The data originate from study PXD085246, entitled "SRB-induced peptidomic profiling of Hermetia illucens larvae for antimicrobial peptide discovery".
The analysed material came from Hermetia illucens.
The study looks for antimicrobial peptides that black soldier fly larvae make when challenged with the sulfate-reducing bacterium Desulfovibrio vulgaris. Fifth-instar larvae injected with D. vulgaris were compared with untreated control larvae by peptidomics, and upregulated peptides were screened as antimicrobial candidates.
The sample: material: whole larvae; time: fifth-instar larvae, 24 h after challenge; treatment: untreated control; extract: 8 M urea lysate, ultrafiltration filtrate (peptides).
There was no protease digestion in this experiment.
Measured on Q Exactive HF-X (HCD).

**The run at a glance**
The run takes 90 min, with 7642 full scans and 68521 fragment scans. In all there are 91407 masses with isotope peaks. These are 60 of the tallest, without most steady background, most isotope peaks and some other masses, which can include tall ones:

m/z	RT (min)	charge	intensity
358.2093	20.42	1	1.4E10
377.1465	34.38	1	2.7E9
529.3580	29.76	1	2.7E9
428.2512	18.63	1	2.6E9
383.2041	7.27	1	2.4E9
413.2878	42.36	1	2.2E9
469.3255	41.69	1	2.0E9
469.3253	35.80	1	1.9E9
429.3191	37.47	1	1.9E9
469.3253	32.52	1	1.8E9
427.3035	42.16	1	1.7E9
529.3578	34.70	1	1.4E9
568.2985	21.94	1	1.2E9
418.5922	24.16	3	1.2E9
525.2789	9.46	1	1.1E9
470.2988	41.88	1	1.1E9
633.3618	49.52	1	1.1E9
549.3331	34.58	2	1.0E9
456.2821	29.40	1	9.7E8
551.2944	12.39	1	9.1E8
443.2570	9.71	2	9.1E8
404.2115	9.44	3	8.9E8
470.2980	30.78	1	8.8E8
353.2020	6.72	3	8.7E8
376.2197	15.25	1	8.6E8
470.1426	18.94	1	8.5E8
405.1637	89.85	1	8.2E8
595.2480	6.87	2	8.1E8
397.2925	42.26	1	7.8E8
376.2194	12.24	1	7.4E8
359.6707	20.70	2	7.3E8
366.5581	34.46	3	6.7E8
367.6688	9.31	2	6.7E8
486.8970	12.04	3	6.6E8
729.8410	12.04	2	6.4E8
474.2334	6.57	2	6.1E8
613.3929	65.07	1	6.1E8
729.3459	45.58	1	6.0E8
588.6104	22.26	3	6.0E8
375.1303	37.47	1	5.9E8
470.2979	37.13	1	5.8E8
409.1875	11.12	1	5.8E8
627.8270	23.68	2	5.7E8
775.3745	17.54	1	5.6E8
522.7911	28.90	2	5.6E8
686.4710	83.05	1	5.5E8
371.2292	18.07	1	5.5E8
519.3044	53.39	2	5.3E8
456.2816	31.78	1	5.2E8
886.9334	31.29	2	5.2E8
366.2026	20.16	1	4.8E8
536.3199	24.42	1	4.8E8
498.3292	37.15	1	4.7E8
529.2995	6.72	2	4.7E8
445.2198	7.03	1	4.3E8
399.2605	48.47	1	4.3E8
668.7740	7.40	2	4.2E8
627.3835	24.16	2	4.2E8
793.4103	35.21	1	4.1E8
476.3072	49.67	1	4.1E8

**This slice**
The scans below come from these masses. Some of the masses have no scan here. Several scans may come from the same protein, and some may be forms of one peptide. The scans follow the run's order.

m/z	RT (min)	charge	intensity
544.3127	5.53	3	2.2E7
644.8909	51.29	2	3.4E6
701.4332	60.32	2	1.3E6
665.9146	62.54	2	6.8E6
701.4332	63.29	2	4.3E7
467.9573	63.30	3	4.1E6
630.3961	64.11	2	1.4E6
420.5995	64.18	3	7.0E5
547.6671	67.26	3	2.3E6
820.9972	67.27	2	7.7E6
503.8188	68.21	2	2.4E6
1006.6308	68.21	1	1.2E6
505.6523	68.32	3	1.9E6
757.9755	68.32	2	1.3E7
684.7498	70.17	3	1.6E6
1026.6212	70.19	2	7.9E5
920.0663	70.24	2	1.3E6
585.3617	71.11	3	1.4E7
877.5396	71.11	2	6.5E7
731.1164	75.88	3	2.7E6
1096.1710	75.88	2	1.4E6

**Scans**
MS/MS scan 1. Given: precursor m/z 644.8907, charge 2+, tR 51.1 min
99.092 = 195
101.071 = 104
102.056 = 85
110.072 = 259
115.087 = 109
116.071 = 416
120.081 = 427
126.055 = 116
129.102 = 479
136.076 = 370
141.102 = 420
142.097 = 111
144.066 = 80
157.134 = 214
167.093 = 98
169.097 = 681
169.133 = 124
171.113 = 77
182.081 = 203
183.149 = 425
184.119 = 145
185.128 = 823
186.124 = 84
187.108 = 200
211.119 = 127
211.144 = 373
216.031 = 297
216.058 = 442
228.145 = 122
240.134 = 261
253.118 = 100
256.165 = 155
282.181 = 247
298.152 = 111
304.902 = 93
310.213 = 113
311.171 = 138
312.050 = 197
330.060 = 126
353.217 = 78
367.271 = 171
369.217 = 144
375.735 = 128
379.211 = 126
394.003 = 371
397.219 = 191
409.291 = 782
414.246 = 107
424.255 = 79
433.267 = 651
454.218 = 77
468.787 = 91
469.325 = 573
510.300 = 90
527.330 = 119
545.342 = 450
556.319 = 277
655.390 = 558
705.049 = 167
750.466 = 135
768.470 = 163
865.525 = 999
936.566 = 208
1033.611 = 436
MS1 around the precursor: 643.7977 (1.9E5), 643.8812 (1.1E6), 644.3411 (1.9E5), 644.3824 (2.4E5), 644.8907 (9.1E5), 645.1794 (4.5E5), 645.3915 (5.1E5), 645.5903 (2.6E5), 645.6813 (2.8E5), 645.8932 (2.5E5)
Labelled peaks: 865.53: y9; 185.13: b2; 169.10: y2-H2O; 433.27: y9^2; 655.39: y7; 1033.61: y11; 116.07: y1; 556.32: y6; 240.13: y3-H2O; 282.18: internal-API; 157.13: a2; 936.57: y10; 187.11: y2; 397.22: y4-NH3; 768.47: y8; 256.17: b3; 311.17: internal-AAPA; 310.21: internal-PIV; 414.25: y4; 468.79: y10^2; 424.26: b5; 353.22: b4
Proposed peptide: LAAPAPIVAARAAP
Confidence: very strong
Source protein: Larval cuticle protein A2B (HERILL_LOCUS6310, A0A7R8YT67)

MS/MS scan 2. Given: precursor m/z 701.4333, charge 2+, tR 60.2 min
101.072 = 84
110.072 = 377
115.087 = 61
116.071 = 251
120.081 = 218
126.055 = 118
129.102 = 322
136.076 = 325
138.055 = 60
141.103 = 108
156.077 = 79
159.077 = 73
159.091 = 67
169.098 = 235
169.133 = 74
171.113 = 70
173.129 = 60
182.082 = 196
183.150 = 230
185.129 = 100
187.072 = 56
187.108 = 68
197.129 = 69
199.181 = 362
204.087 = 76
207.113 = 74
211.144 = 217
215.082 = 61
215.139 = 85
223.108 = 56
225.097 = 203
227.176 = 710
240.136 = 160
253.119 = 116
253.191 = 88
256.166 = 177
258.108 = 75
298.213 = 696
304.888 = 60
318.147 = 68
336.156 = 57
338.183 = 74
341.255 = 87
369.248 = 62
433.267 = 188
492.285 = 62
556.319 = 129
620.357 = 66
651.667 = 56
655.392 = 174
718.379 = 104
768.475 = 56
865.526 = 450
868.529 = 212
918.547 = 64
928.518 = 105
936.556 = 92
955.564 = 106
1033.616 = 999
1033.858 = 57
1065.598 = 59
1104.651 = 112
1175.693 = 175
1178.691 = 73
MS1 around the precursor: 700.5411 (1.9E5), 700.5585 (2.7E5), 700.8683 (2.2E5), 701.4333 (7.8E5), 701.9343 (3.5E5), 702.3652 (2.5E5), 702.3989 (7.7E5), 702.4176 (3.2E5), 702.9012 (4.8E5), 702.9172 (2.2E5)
Compared with scan 1, this peptide measures about 113.09 Da heavier. The peaks in common include scan 1's y2, y6, y7, y8, y9, y9^2, y10 and y11. Shifted by that mass: scan 1's b2 to 298.21 (b3 here), b3 to 369.25 (b4 here).
Labelled peaks: 1033.62: y11; 227.18: b2; 298.21: b3; 865.53: y9; 199.18: a2; 116.07: y1; 169.10: y2-H2O; 183.15: internal-PI-CO; 211.14: internal-PI; 433.27: y9^2; 256.17: internal-LAA; 1175.69: y13; 655.39: y7; 240.14: y3-H2O; 556.32: y6; 1104.65: y12; 185.13: internal-LA; 936.56: y10; 341.26: a4; 171.11: internal-VA; 187.11: y2; 369.25: b4; 768.48: y8
Proposed peptide: LLAAPAPIVAARAAP
Confidence: very strong
Source protein: Larval cuticle protein A2B (HERILL_LOCUS6310, A0A7R8YT67)

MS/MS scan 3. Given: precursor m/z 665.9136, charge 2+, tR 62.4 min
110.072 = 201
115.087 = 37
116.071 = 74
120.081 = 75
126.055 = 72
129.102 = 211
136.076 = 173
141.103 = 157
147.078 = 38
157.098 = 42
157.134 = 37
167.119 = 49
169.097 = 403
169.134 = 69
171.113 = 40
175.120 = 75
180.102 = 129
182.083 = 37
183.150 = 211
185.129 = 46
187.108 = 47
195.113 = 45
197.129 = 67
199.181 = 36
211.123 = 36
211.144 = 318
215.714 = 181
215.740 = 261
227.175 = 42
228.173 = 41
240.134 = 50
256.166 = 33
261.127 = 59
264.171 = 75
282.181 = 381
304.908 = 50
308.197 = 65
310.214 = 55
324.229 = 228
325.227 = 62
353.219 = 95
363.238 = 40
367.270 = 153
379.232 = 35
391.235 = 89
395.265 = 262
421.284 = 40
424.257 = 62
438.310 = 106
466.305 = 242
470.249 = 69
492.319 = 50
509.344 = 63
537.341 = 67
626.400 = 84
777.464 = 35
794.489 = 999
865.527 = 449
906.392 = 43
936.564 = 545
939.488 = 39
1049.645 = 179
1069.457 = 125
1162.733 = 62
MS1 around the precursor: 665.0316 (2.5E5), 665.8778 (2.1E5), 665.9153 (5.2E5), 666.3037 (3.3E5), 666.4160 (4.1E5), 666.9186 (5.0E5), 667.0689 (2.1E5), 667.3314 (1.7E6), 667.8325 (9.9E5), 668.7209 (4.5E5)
Labelled peaks: 794.49: y8; 936.56: y10; 865.53: y9; 169.10: b2; 282.18: b3; 211.14: internal-PL; 395.27: b4; 466.31: b5; 324.23: internal-PLL; 183.15: internal-PL-CO; 1049.65: y11; 141.10: a2; 367.27: a4; 438.31: a5; 353.22: internal-LAAP; 626.40: y6; 175.12: y1; 264.17: b3-H2O; 537.34: b6; 509.34: a6; 1162.73: y12; 310.21: internal-PIV; 240.13: internal-AAP; 185.13: internal-LA; 227.18: internal-LL; 171.11: internal-VA; 157.13: internal-LA-CO; 199.18: internal-LL-CO; 379.23: internal-PAPI; 777.46: y8-NH3; 256.17: internal-LAA
Proposed peptide: APLLAAPAPIVAAR
Confidence: very strong
Source protein: Larval cuticle protein A2B (HERILL_LOCUS6310, A0A7R8YT67)

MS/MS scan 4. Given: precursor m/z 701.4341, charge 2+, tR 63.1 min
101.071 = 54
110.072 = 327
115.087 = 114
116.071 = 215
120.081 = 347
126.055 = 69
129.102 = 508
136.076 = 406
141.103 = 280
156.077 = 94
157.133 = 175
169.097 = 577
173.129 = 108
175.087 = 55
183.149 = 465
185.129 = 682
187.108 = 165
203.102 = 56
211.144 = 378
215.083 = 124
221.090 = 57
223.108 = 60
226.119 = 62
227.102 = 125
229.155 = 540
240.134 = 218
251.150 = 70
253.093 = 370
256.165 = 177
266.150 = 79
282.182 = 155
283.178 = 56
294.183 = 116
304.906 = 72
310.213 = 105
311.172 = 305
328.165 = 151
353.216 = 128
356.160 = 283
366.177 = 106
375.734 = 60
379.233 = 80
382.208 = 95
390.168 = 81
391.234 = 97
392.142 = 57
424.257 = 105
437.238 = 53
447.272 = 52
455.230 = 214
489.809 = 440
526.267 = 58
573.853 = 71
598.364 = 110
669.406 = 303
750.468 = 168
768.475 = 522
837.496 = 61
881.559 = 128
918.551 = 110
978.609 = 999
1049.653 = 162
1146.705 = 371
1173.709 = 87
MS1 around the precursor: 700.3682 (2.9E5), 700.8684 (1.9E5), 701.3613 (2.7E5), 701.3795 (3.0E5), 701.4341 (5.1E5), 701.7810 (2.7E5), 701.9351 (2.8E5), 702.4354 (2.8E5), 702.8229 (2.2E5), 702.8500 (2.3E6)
Relative to scan 1, the neutral mass is about 113.09 Da heavier. Shared peaks include scan 1's b2, b3, b4 and b5. Moved by the same mass: scan 1's y1 to 229.16 (y2 here), y6 to 669.41 (y7 here), y7 to 768.48 (y8 here), y8 to 881.56 (y9 here), y9 to 978.61 (y10 here).
Labelled peaks: 978.61: y10; 185.13: b2; 229.16: y2; 768.48: y8; 489.81: y10^2; 211.14: y2-H2O; 1146.71: y12; 311.17: internal-AAPA; 669.41: y7; 240.13: internal-AAP; 256.17: b3; 157.13: a2; 1049.65: y11; 282.18: y3-H2O; 881.56: y9; 353.22: b4; 598.36: y6; 424.26: b5; 310.21: internal-PIV; 1173.71: b13; 379.23: internal-PAPI; 266.15: internal-PAP; 573.85: y12^2
Proposed peptide: LAAPAPIVAARAAPL
Confidence: very strong
Source protein: Larval cuticle protein A2B (HERILL_LOCUS6310, A0A7R8YT67)

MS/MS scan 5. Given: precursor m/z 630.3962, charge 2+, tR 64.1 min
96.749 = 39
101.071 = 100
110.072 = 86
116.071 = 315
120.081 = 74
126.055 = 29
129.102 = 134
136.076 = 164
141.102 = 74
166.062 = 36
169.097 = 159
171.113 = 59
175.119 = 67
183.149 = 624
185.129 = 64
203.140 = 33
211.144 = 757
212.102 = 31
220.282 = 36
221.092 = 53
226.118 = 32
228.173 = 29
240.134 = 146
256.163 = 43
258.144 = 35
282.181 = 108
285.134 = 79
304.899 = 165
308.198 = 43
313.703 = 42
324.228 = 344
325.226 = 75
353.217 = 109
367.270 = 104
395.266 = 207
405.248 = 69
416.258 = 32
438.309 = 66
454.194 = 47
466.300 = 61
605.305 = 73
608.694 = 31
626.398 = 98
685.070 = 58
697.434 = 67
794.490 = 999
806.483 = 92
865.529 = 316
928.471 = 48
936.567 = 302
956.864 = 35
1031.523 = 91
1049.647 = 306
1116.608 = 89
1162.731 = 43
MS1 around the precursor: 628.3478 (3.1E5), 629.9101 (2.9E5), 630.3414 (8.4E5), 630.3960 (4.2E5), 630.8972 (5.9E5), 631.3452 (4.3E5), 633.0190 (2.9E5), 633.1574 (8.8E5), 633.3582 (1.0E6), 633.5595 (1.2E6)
Against scan 3, this peptide measures about 71.03 Da lighter. The peaks in common include that scan's y1, y6, y8, y9, y10, y11 and y12. Shifted by that mass: that scan's b3 to 211.14 (b2 here), b4 to 324.23 (b3 here), b5 to 395.27 (b4 here), b6 to 466.30 (b5 here).
Labelled peaks: 794.49: y8; 211.14: b2; 183.15: a2; 324.23: b3; 865.53: y9; 1049.65: y11; 936.57: y10; 395.27: b4; 169.10: internal-AP; 240.13: internal-AAP; 353.22: internal-LAAP; 282.18: internal-API; 367.27: a4; 626.40: y6; 141.10: internal-AP-CO; 697.43: y7; 175.12: y1; 438.31: a5; 185.13: internal-LA; 466.30: b5; 171.11: internal-VA; 1162.73: y12; 313.70: y6^2; 416.26: y4
Proposed peptide: PLLAAPAPIVAAR
Confidence: very strong
Source protein: Larval cuticle protein A2B (HERILL_LOCUS6310, A0A7R8YT67)

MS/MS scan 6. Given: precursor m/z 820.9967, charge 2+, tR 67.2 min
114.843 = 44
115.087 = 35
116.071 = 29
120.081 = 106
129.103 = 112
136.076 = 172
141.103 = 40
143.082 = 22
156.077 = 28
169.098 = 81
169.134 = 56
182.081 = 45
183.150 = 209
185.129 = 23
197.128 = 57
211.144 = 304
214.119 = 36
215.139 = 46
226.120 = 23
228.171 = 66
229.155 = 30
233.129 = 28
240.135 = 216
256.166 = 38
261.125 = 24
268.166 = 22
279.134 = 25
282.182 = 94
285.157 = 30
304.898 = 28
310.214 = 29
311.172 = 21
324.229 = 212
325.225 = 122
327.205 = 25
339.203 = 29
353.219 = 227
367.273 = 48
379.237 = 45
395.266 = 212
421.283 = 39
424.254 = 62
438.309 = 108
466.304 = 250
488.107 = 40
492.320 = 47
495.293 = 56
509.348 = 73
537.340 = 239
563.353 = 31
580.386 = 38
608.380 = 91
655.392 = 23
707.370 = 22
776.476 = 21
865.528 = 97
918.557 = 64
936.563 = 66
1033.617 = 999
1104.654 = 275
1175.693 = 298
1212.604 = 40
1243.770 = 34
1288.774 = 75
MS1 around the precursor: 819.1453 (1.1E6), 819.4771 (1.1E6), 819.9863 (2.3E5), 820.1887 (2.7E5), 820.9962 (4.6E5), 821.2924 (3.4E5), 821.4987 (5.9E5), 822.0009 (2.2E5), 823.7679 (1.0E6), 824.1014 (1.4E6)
Compared with scan 2, this peptide measures about 239.13 Da heavier. Shared peaks include scan 2's y1, y7, y9, y10, y11, y12 and y13. Moved by the same mass: scan 2's b2 to 466.30 (b5 here), b3 to 537.34 (b6 here), b4 to 608.38 (b7 here).
Labelled peaks: 1033.62: y11; 211.14: internal-PL; 1175.69: y13; 1104.65: y12; 466.30: b5; 537.34: b6; 353.22: b4; 240.14: b3; 395.27: internal-APLL; 324.23: internal-PLL; 183.15: internal-PL-CO; 325.23: a4; 438.31: a5; 865.53: y9; 282.18: internal-APL; 608.38: b7; 169.10: y2-H2O; 1288.77: y14; 509.35: a6; 936.56: y10; 379.24: internal-PAPI; 256.17: internal-LAA; 580.39: a7; 115.09: a2; 563.35: internal-PLLAAP; 116.07: y1; 310.21: internal-PIV; 185.13: internal-LA; 655.39: y7; 143.08: b2; 311.17: internal-AAPA; 776.48: b9
Proposed peptide: AAPLLAAPAPIVAARAAP
Confidence: very strong
Source protein: Larval cuticle protein A2B (HERILL_LOCUS6310, A0A7R8YT67)

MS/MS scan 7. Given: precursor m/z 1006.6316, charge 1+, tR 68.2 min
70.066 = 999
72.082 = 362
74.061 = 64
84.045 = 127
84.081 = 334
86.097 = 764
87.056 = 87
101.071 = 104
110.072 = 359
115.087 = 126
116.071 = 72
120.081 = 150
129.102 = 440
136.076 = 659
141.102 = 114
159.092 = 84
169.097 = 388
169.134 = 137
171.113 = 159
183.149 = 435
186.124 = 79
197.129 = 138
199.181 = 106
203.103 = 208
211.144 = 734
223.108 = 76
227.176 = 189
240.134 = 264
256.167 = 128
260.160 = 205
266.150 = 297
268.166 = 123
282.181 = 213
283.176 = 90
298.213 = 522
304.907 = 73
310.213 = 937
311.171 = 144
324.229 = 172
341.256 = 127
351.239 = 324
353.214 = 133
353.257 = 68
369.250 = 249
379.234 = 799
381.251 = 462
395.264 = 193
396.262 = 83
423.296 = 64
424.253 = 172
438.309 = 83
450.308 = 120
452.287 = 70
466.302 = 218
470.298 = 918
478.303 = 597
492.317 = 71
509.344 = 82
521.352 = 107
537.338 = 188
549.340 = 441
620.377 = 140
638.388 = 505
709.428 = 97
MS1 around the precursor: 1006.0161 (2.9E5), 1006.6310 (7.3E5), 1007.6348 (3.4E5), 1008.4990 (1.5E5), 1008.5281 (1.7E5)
Compared with scan 2, this peptide measures about 395.23 Da lighter. Recurring here: scan 2's b2, b3 and b4. Shifted by that mass: that scan's y7 to 260.16 (y3 here), y9 to 470.30 (y5 here), y11 to 638.39 (y7 here), y12 to 709.43 (y8 here).
Labelled peaks: 70.07: immonium P; 310.21: internal-PIV; 470.30: y5; 379.23: internal-PAPI; 86.10: immonium L/I; 478.30: internal-PAPIV; 298.21: b3; 638.39: y7; 381.25: internal-APIV; 549.34: internal-PAPIVA; 72.08: immonium V; 266.15: internal-PAP; 240.13: internal-AAP; 369.25: b4; 466.30: b5; 282.18: internal-API; 260.16: y3; 227.18: b2; 537.34: b6; 311.17: internal-AAPA; 256.17: internal-LAA; 341.26: a4; 199.18: a2; 709.43: y8; 438.31: a5; 509.34: a6
Proposed peptide: LLAAPAPIVAA
Confidence: very strong
Source protein: Larval cuticle protein A2B (HERILL_LOCUS6310, A0A7R8YT67)

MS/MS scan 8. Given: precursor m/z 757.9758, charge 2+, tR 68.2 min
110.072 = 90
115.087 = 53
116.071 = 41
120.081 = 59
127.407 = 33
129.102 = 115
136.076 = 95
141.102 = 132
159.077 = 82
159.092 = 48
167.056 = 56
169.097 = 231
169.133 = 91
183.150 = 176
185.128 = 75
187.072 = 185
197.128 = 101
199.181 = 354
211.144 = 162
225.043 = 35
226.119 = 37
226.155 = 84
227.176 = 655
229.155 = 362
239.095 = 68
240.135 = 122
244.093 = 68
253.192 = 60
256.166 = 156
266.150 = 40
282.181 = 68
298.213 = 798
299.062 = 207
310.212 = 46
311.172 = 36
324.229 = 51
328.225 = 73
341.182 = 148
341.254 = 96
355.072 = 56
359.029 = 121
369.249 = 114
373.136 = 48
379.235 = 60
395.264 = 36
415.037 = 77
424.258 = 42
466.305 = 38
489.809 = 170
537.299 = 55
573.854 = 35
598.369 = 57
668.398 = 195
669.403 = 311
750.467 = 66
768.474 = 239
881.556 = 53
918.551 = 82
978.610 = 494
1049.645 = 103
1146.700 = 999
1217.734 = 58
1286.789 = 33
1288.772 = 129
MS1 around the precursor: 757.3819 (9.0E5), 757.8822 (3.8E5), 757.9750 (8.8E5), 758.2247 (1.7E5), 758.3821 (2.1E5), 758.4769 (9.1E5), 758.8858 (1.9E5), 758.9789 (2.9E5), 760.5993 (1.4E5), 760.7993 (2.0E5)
Relative to scan 4, this peptide measures about 113.08 Da heavier. The peaks in common include that scan's y7, y8, y9, y10, y10^2, y11, y12 and y12^2. Moved by the same mass: scan 4's b2 to 298.21 (b3 here), b3 to 369.25 (b4 here), b4 to 466.31 (b5 here), b13 to 1286.79 (b14 here).
Labelled peaks: 1146.70: y12; 298.21: b3; 227.18: b2; 978.61: y10; 229.16: y2; 199.18: a2; 669.40: y7; 768.47: y8; 169.10: internal-AP; 489.81: y10^2; 211.14: y2-H2O; 256.17: internal-LAA; 141.10: internal-AP-CO; 1288.77: y14; 240.14: internal-AAP; 369.25: b4; 1049.65: y11; 341.25: a4; 185.13: internal-LA; 282.18: y3-H2O; 379.24: internal-PAPI; 1217.73: y13; 598.37: y6; 881.56: y9; 310.21: internal-PIV; 266.15: internal-PAP; 466.31: b5; 311.17: internal-AAPA; 573.85: y12^2; 1286.79: b14
Proposed peptide: LLAAPAPIVAARAAPL
Confidence: very strong
Source protein: Larval cuticle protein A2B (HERILL_LOCUS6310, A0A7R8YT67)
Probable co-eluting peptide: DAGESSWIPKDPVL (2+), giving 187.07: b2; 244.09: b3; 328.23: y3; 373.14: b4; 668.40: y6

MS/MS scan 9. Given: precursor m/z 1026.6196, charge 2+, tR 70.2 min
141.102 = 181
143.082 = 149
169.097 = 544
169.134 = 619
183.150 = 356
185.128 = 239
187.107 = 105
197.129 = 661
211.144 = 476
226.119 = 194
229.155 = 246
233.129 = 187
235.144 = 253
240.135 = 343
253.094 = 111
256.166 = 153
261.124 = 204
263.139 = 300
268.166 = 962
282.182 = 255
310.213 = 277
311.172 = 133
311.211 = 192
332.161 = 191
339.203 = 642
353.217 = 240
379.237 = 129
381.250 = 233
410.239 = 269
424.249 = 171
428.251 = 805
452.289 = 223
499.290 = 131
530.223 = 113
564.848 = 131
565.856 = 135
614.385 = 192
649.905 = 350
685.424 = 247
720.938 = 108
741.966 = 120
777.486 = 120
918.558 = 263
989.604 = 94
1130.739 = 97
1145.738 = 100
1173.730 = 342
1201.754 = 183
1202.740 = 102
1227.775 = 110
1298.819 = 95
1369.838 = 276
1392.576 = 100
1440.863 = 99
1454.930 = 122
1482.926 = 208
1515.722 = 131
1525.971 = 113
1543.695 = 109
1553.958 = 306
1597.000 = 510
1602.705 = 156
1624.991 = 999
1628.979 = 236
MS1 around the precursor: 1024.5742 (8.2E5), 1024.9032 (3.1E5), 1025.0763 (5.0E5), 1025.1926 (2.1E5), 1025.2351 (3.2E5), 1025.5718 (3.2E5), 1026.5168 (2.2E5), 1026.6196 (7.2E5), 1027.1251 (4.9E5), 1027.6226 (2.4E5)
Relative to scan 4, this peptide measures about 650.37 Da heavier. Shared peaks include that scan's b2, b3, b4, b5 and b13. Moved by the same mass: scan 4's y10 to 1628.98 (y18 here).
Labelled peaks: 1624.99: b18; 268.17: internal-APV; 428.25: y5; 339.20: internal-VAAP; 1597.00: a18; 240.14: internal-AAP; 1173.73: b13; 1553.96: b17; 310.21: internal-PIV; 282.18: internal-API; 353.22: b4; 185.13: b2; 1628.98: y18; 381.25: internal-APIV; 452.29: internal-PIVAA; 1482.93: b16; 424.25: b5; 256.17: b3; 143.08: y2-H2O; 311.17: internal-AAPA; 499.29: y6; 379.24: internal-PAPI; 1454.93: a16; 777.49: b17^2; 741.97: b16^2; 1525.97: a17
Proposed peptide: LAAPAPIVAARAAPLVAAPVAAA
Confidence: strong
Source protein: Larval cuticle protein A2B (HERILL_LOCUS6310, A0A7R8YT67)

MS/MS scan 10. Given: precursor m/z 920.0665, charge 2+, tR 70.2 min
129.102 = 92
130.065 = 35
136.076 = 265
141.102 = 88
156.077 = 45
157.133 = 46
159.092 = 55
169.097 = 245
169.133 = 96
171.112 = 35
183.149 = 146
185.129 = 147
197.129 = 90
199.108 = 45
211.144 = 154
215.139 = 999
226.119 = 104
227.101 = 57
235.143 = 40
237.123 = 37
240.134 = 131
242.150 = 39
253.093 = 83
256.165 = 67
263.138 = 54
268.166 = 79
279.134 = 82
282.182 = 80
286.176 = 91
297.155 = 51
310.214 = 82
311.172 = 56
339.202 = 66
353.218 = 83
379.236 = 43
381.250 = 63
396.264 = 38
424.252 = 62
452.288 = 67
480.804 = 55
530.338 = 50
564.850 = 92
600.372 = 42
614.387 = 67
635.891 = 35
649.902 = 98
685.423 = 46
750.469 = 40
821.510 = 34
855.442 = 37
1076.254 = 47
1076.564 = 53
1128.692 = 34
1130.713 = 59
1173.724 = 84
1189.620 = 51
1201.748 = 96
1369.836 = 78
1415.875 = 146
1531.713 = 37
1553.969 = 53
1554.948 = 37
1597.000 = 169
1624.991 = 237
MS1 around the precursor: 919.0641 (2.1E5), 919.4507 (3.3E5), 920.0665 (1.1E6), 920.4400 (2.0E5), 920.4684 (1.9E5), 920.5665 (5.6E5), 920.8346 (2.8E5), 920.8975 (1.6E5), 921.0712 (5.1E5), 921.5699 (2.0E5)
Relative to scan 9, the neutral mass is about 213.11 Da lighter. Shared peaks include scan 9's b2, b3, b4, b5, b13, b17 and b18. Shifted by that mass: that scan's y5 to 215.14 (y2 here), y6 to 286.18 (y3 here), y18 to 1415.88 (y15 here).
Labelled peaks: 215.14: y2; 1624.99: b18; 1597.00: a18; 185.13: b2; 1415.88: y15; 240.13: internal-AAP; 286.18: y3; 197.13: y2-H2O; 1173.72: b13; 353.22: b4; 310.21: internal-PIV; 282.18: internal-API; 268.17: y3-H2O; 452.29: internal-PIVAA; 256.17: b3; 339.20: y4-H2O; 381.25: internal-APIV; 424.25: b5; 311.17: internal-AAPA; 1553.97: b17; 157.13: a2; 379.24: internal-PAPI; 242.15: internal-VAA; 396.26: a5; 635.89: b14^2
Proposed peptide: LAAPAPIVAARAAPLVAAPV
Confidence: moderate
Other contenders: LAAPAPIVAARAAPVLAAPV (very weak)
These differ by one swap of neighbours.
Source protein: Larval cuticle protein A2B (HERILL_LOCUS6310, A0A7R8YT67), if the peptide is right

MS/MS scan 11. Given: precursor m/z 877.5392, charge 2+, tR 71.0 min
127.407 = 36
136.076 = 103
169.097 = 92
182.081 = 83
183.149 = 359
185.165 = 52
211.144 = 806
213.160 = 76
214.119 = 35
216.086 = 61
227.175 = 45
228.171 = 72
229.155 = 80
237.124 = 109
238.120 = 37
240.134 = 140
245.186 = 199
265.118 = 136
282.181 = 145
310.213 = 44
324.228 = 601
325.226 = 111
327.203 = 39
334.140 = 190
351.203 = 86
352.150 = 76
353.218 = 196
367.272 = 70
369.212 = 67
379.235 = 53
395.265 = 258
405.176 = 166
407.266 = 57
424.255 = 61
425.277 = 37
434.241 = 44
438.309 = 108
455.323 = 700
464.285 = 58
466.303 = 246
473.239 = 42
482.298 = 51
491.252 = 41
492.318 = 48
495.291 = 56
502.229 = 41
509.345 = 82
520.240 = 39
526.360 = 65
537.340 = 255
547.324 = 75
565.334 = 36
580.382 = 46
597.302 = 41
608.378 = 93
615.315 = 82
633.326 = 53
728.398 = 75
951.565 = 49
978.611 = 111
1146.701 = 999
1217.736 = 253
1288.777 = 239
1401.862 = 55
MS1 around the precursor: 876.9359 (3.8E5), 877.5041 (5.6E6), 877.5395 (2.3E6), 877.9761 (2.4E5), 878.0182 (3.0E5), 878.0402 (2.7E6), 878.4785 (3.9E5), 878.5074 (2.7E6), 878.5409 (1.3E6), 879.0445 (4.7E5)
Against scan 6, the neutral mass is about 113.09 Da heavier. Shared peaks include that scan's b3, b4, b5, b6 and b7. Moved by the same mass: scan 6's y1 to 229.16 (y2 here), y9 to 978.61 (y10 here), y11 to 1146.70 (y12 here), y12 to 1217.74 (y13 here), y13 to 1288.78 (y14 here).
Labelled peaks: 1146.70: y12; 211.14: y2-H2O; 324.23: internal-PLL; 395.27: internal-APLL; 537.34: b6; 1217.74: y13; 466.30: b5; 1288.78: y14; 353.22: b4; 282.18: y3-H2O; 240.13: b3; 978.61: y10; 325.23: a4; 438.31: a5; 608.38: b7; 509.35: a6; 229.16: y2; 1401.86: y15; 379.24: internal-PAPI; 580.38: a7; 310.21: internal-PIV
Proposed peptide: AAPLLAAPAPIVAARAAPL
Confidence: strong
Source protein: Larval cuticle protein A2B (HERILL_LOCUS6310, A0A7R8YT67)

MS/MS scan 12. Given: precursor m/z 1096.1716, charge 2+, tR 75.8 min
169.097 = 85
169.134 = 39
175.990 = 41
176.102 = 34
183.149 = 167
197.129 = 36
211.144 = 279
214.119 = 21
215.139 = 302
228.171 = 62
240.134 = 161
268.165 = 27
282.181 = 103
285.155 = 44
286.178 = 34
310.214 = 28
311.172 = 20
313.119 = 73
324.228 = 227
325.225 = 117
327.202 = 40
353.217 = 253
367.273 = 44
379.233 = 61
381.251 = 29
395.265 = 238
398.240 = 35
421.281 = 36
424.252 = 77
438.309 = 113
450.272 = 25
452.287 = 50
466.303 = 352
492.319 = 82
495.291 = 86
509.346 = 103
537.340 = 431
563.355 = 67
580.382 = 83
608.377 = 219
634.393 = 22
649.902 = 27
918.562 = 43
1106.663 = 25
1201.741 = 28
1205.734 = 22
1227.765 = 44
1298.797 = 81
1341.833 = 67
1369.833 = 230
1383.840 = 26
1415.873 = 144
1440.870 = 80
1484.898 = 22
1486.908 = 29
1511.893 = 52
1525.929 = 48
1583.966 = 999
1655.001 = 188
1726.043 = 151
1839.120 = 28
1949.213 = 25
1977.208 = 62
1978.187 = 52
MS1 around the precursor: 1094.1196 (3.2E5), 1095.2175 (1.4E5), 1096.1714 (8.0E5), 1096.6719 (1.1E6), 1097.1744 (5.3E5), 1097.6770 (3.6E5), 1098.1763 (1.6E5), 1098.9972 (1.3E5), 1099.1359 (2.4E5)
Relative to scan 11, this peptide measures about 437.26 Da heavier. The peaks in common include scan 11's b3, b4, b5, b6 and b7. Moved by the same mass: scan 11's y10 to 1415.87 (y15 here), y12 to 1583.97 (y17 here), y13 to 1655.00 (y18 here), y14 to 1726.04 (y19 here), y15 to 1839.12 (y20 here).
Labelled peaks: 1583.97: y17; 537.34: b6; 466.30: b5; 215.14: y2; 211.14: internal-PL; 353.22: b4; 395.27: internal-APLL; 324.23: internal-PLL; 608.38: b7; 1655.00: y18; 183.15: internal-PL-CO; 240.13: b3; 1726.04: y19; 1415.87: y15; 325.23: a4; 438.31: a5; 282.18: internal-APL; 509.35: a6; 169.10: internal-AP; 580.38: a7; 563.36: internal-PLLAAP; 1977.21: b22; 379.23: internal-PAPI; 452.29: internal-PIVAA; 1525.93: b17; 197.13: y2-H2O; 286.18: y3; 381.25: internal-APIV; 1486.91: y16; 1839.12: y20; 310.21: internal-PIV; 268.17: y3-H2O; 1383.84: b15; 1106.66: y12; 1949.21: a22; 1205.73: y13; 311.17: internal-AAPA
Proposed peptide: AAPLLAAPAPIVAARAAPLVAAPV
Confidence: very strong
Source protein: Larval cuticle protein A2B (HERILL_LOCUS6310, A0A7R8YT67)

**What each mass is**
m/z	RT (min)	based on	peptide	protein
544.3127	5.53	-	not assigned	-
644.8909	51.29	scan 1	LAAPAPIVAARAAP	Larval cuticle protein A2B (A0A7R8YT67)
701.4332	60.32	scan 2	LLAAPAPIVAARAAP	Larval cuticle protein A2B (A0A7R8YT67)
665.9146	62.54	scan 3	APLLAAPAPIVAAR	Larval cuticle protein A2B (A0A7R8YT67)
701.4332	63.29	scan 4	LAAPAPIVAARAAPL	Larval cuticle protein A2B (A0A7R8YT67)
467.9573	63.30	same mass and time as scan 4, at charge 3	LAAPAPIVAARAAPL	Larval cuticle protein A2B (A0A7R8YT67)
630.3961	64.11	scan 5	PLLAAPAPIVAAR	Larval cuticle protein A2B (A0A7R8YT67)
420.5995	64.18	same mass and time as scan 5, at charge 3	PLLAAPAPIVAAR	Larval cuticle protein A2B (A0A7R8YT67)
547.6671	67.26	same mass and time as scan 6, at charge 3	AAPLLAAPAPIVAARAAP	Larval cuticle protein A2B (A0A7R8YT67)
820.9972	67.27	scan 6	AAPLLAAPAPIVAARAAP	Larval cuticle protein A2B (A0A7R8YT67)
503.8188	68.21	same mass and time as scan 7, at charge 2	LLAAPAPIVAA	Larval cuticle protein A2B (A0A7R8YT67)
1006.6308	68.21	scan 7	LLAAPAPIVAA	Larval cuticle protein A2B (A0A7R8YT67)
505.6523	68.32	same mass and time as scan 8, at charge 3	LLAAPAPIVAARAAPL	Larval cuticle protein A2B (A0A7R8YT67)
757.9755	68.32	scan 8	LLAAPAPIVAARAAPL	Larval cuticle protein A2B (A0A7R8YT67)
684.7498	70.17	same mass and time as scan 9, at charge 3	LAAPAPIVAARAAPLVAAPVAAA	Larval cuticle protein A2B (A0A7R8YT67)
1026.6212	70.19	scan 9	LAAPAPIVAARAAPLVAAPVAAA	Larval cuticle protein A2B (A0A7R8YT67)
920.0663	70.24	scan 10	LAAPAPIVAARAAPLVAAPV (uncertain)	Larval cuticle protein A2B (A0A7R8YT67), if the peptide is right
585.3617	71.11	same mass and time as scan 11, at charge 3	AAPLLAAPAPIVAARAAPL	Larval cuticle protein A2B (A0A7R8YT67)
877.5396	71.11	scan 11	AAPLLAAPAPIVAARAAPL	Larval cuticle protein A2B (A0A7R8YT67)
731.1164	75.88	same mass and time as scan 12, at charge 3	AAPLLAAPAPIVAARAAPLVAAPV	Larval cuticle protein A2B (A0A7R8YT67)
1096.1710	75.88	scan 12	AAPLLAAPAPIVAARAAPLVAAPV	Larval cuticle protein A2B (A0A7R8YT67)

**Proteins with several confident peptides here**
- Scans 1, 2, 3, 4, 5, 6, 7, 8, 9, 11 and 12: 11 peptides of Larval cuticle protein A2B (HERILL_LOCUS6310, A0A7R8YT67). These scans cover residues 73-99 of its 225 residues. Scan 10 may belong here too.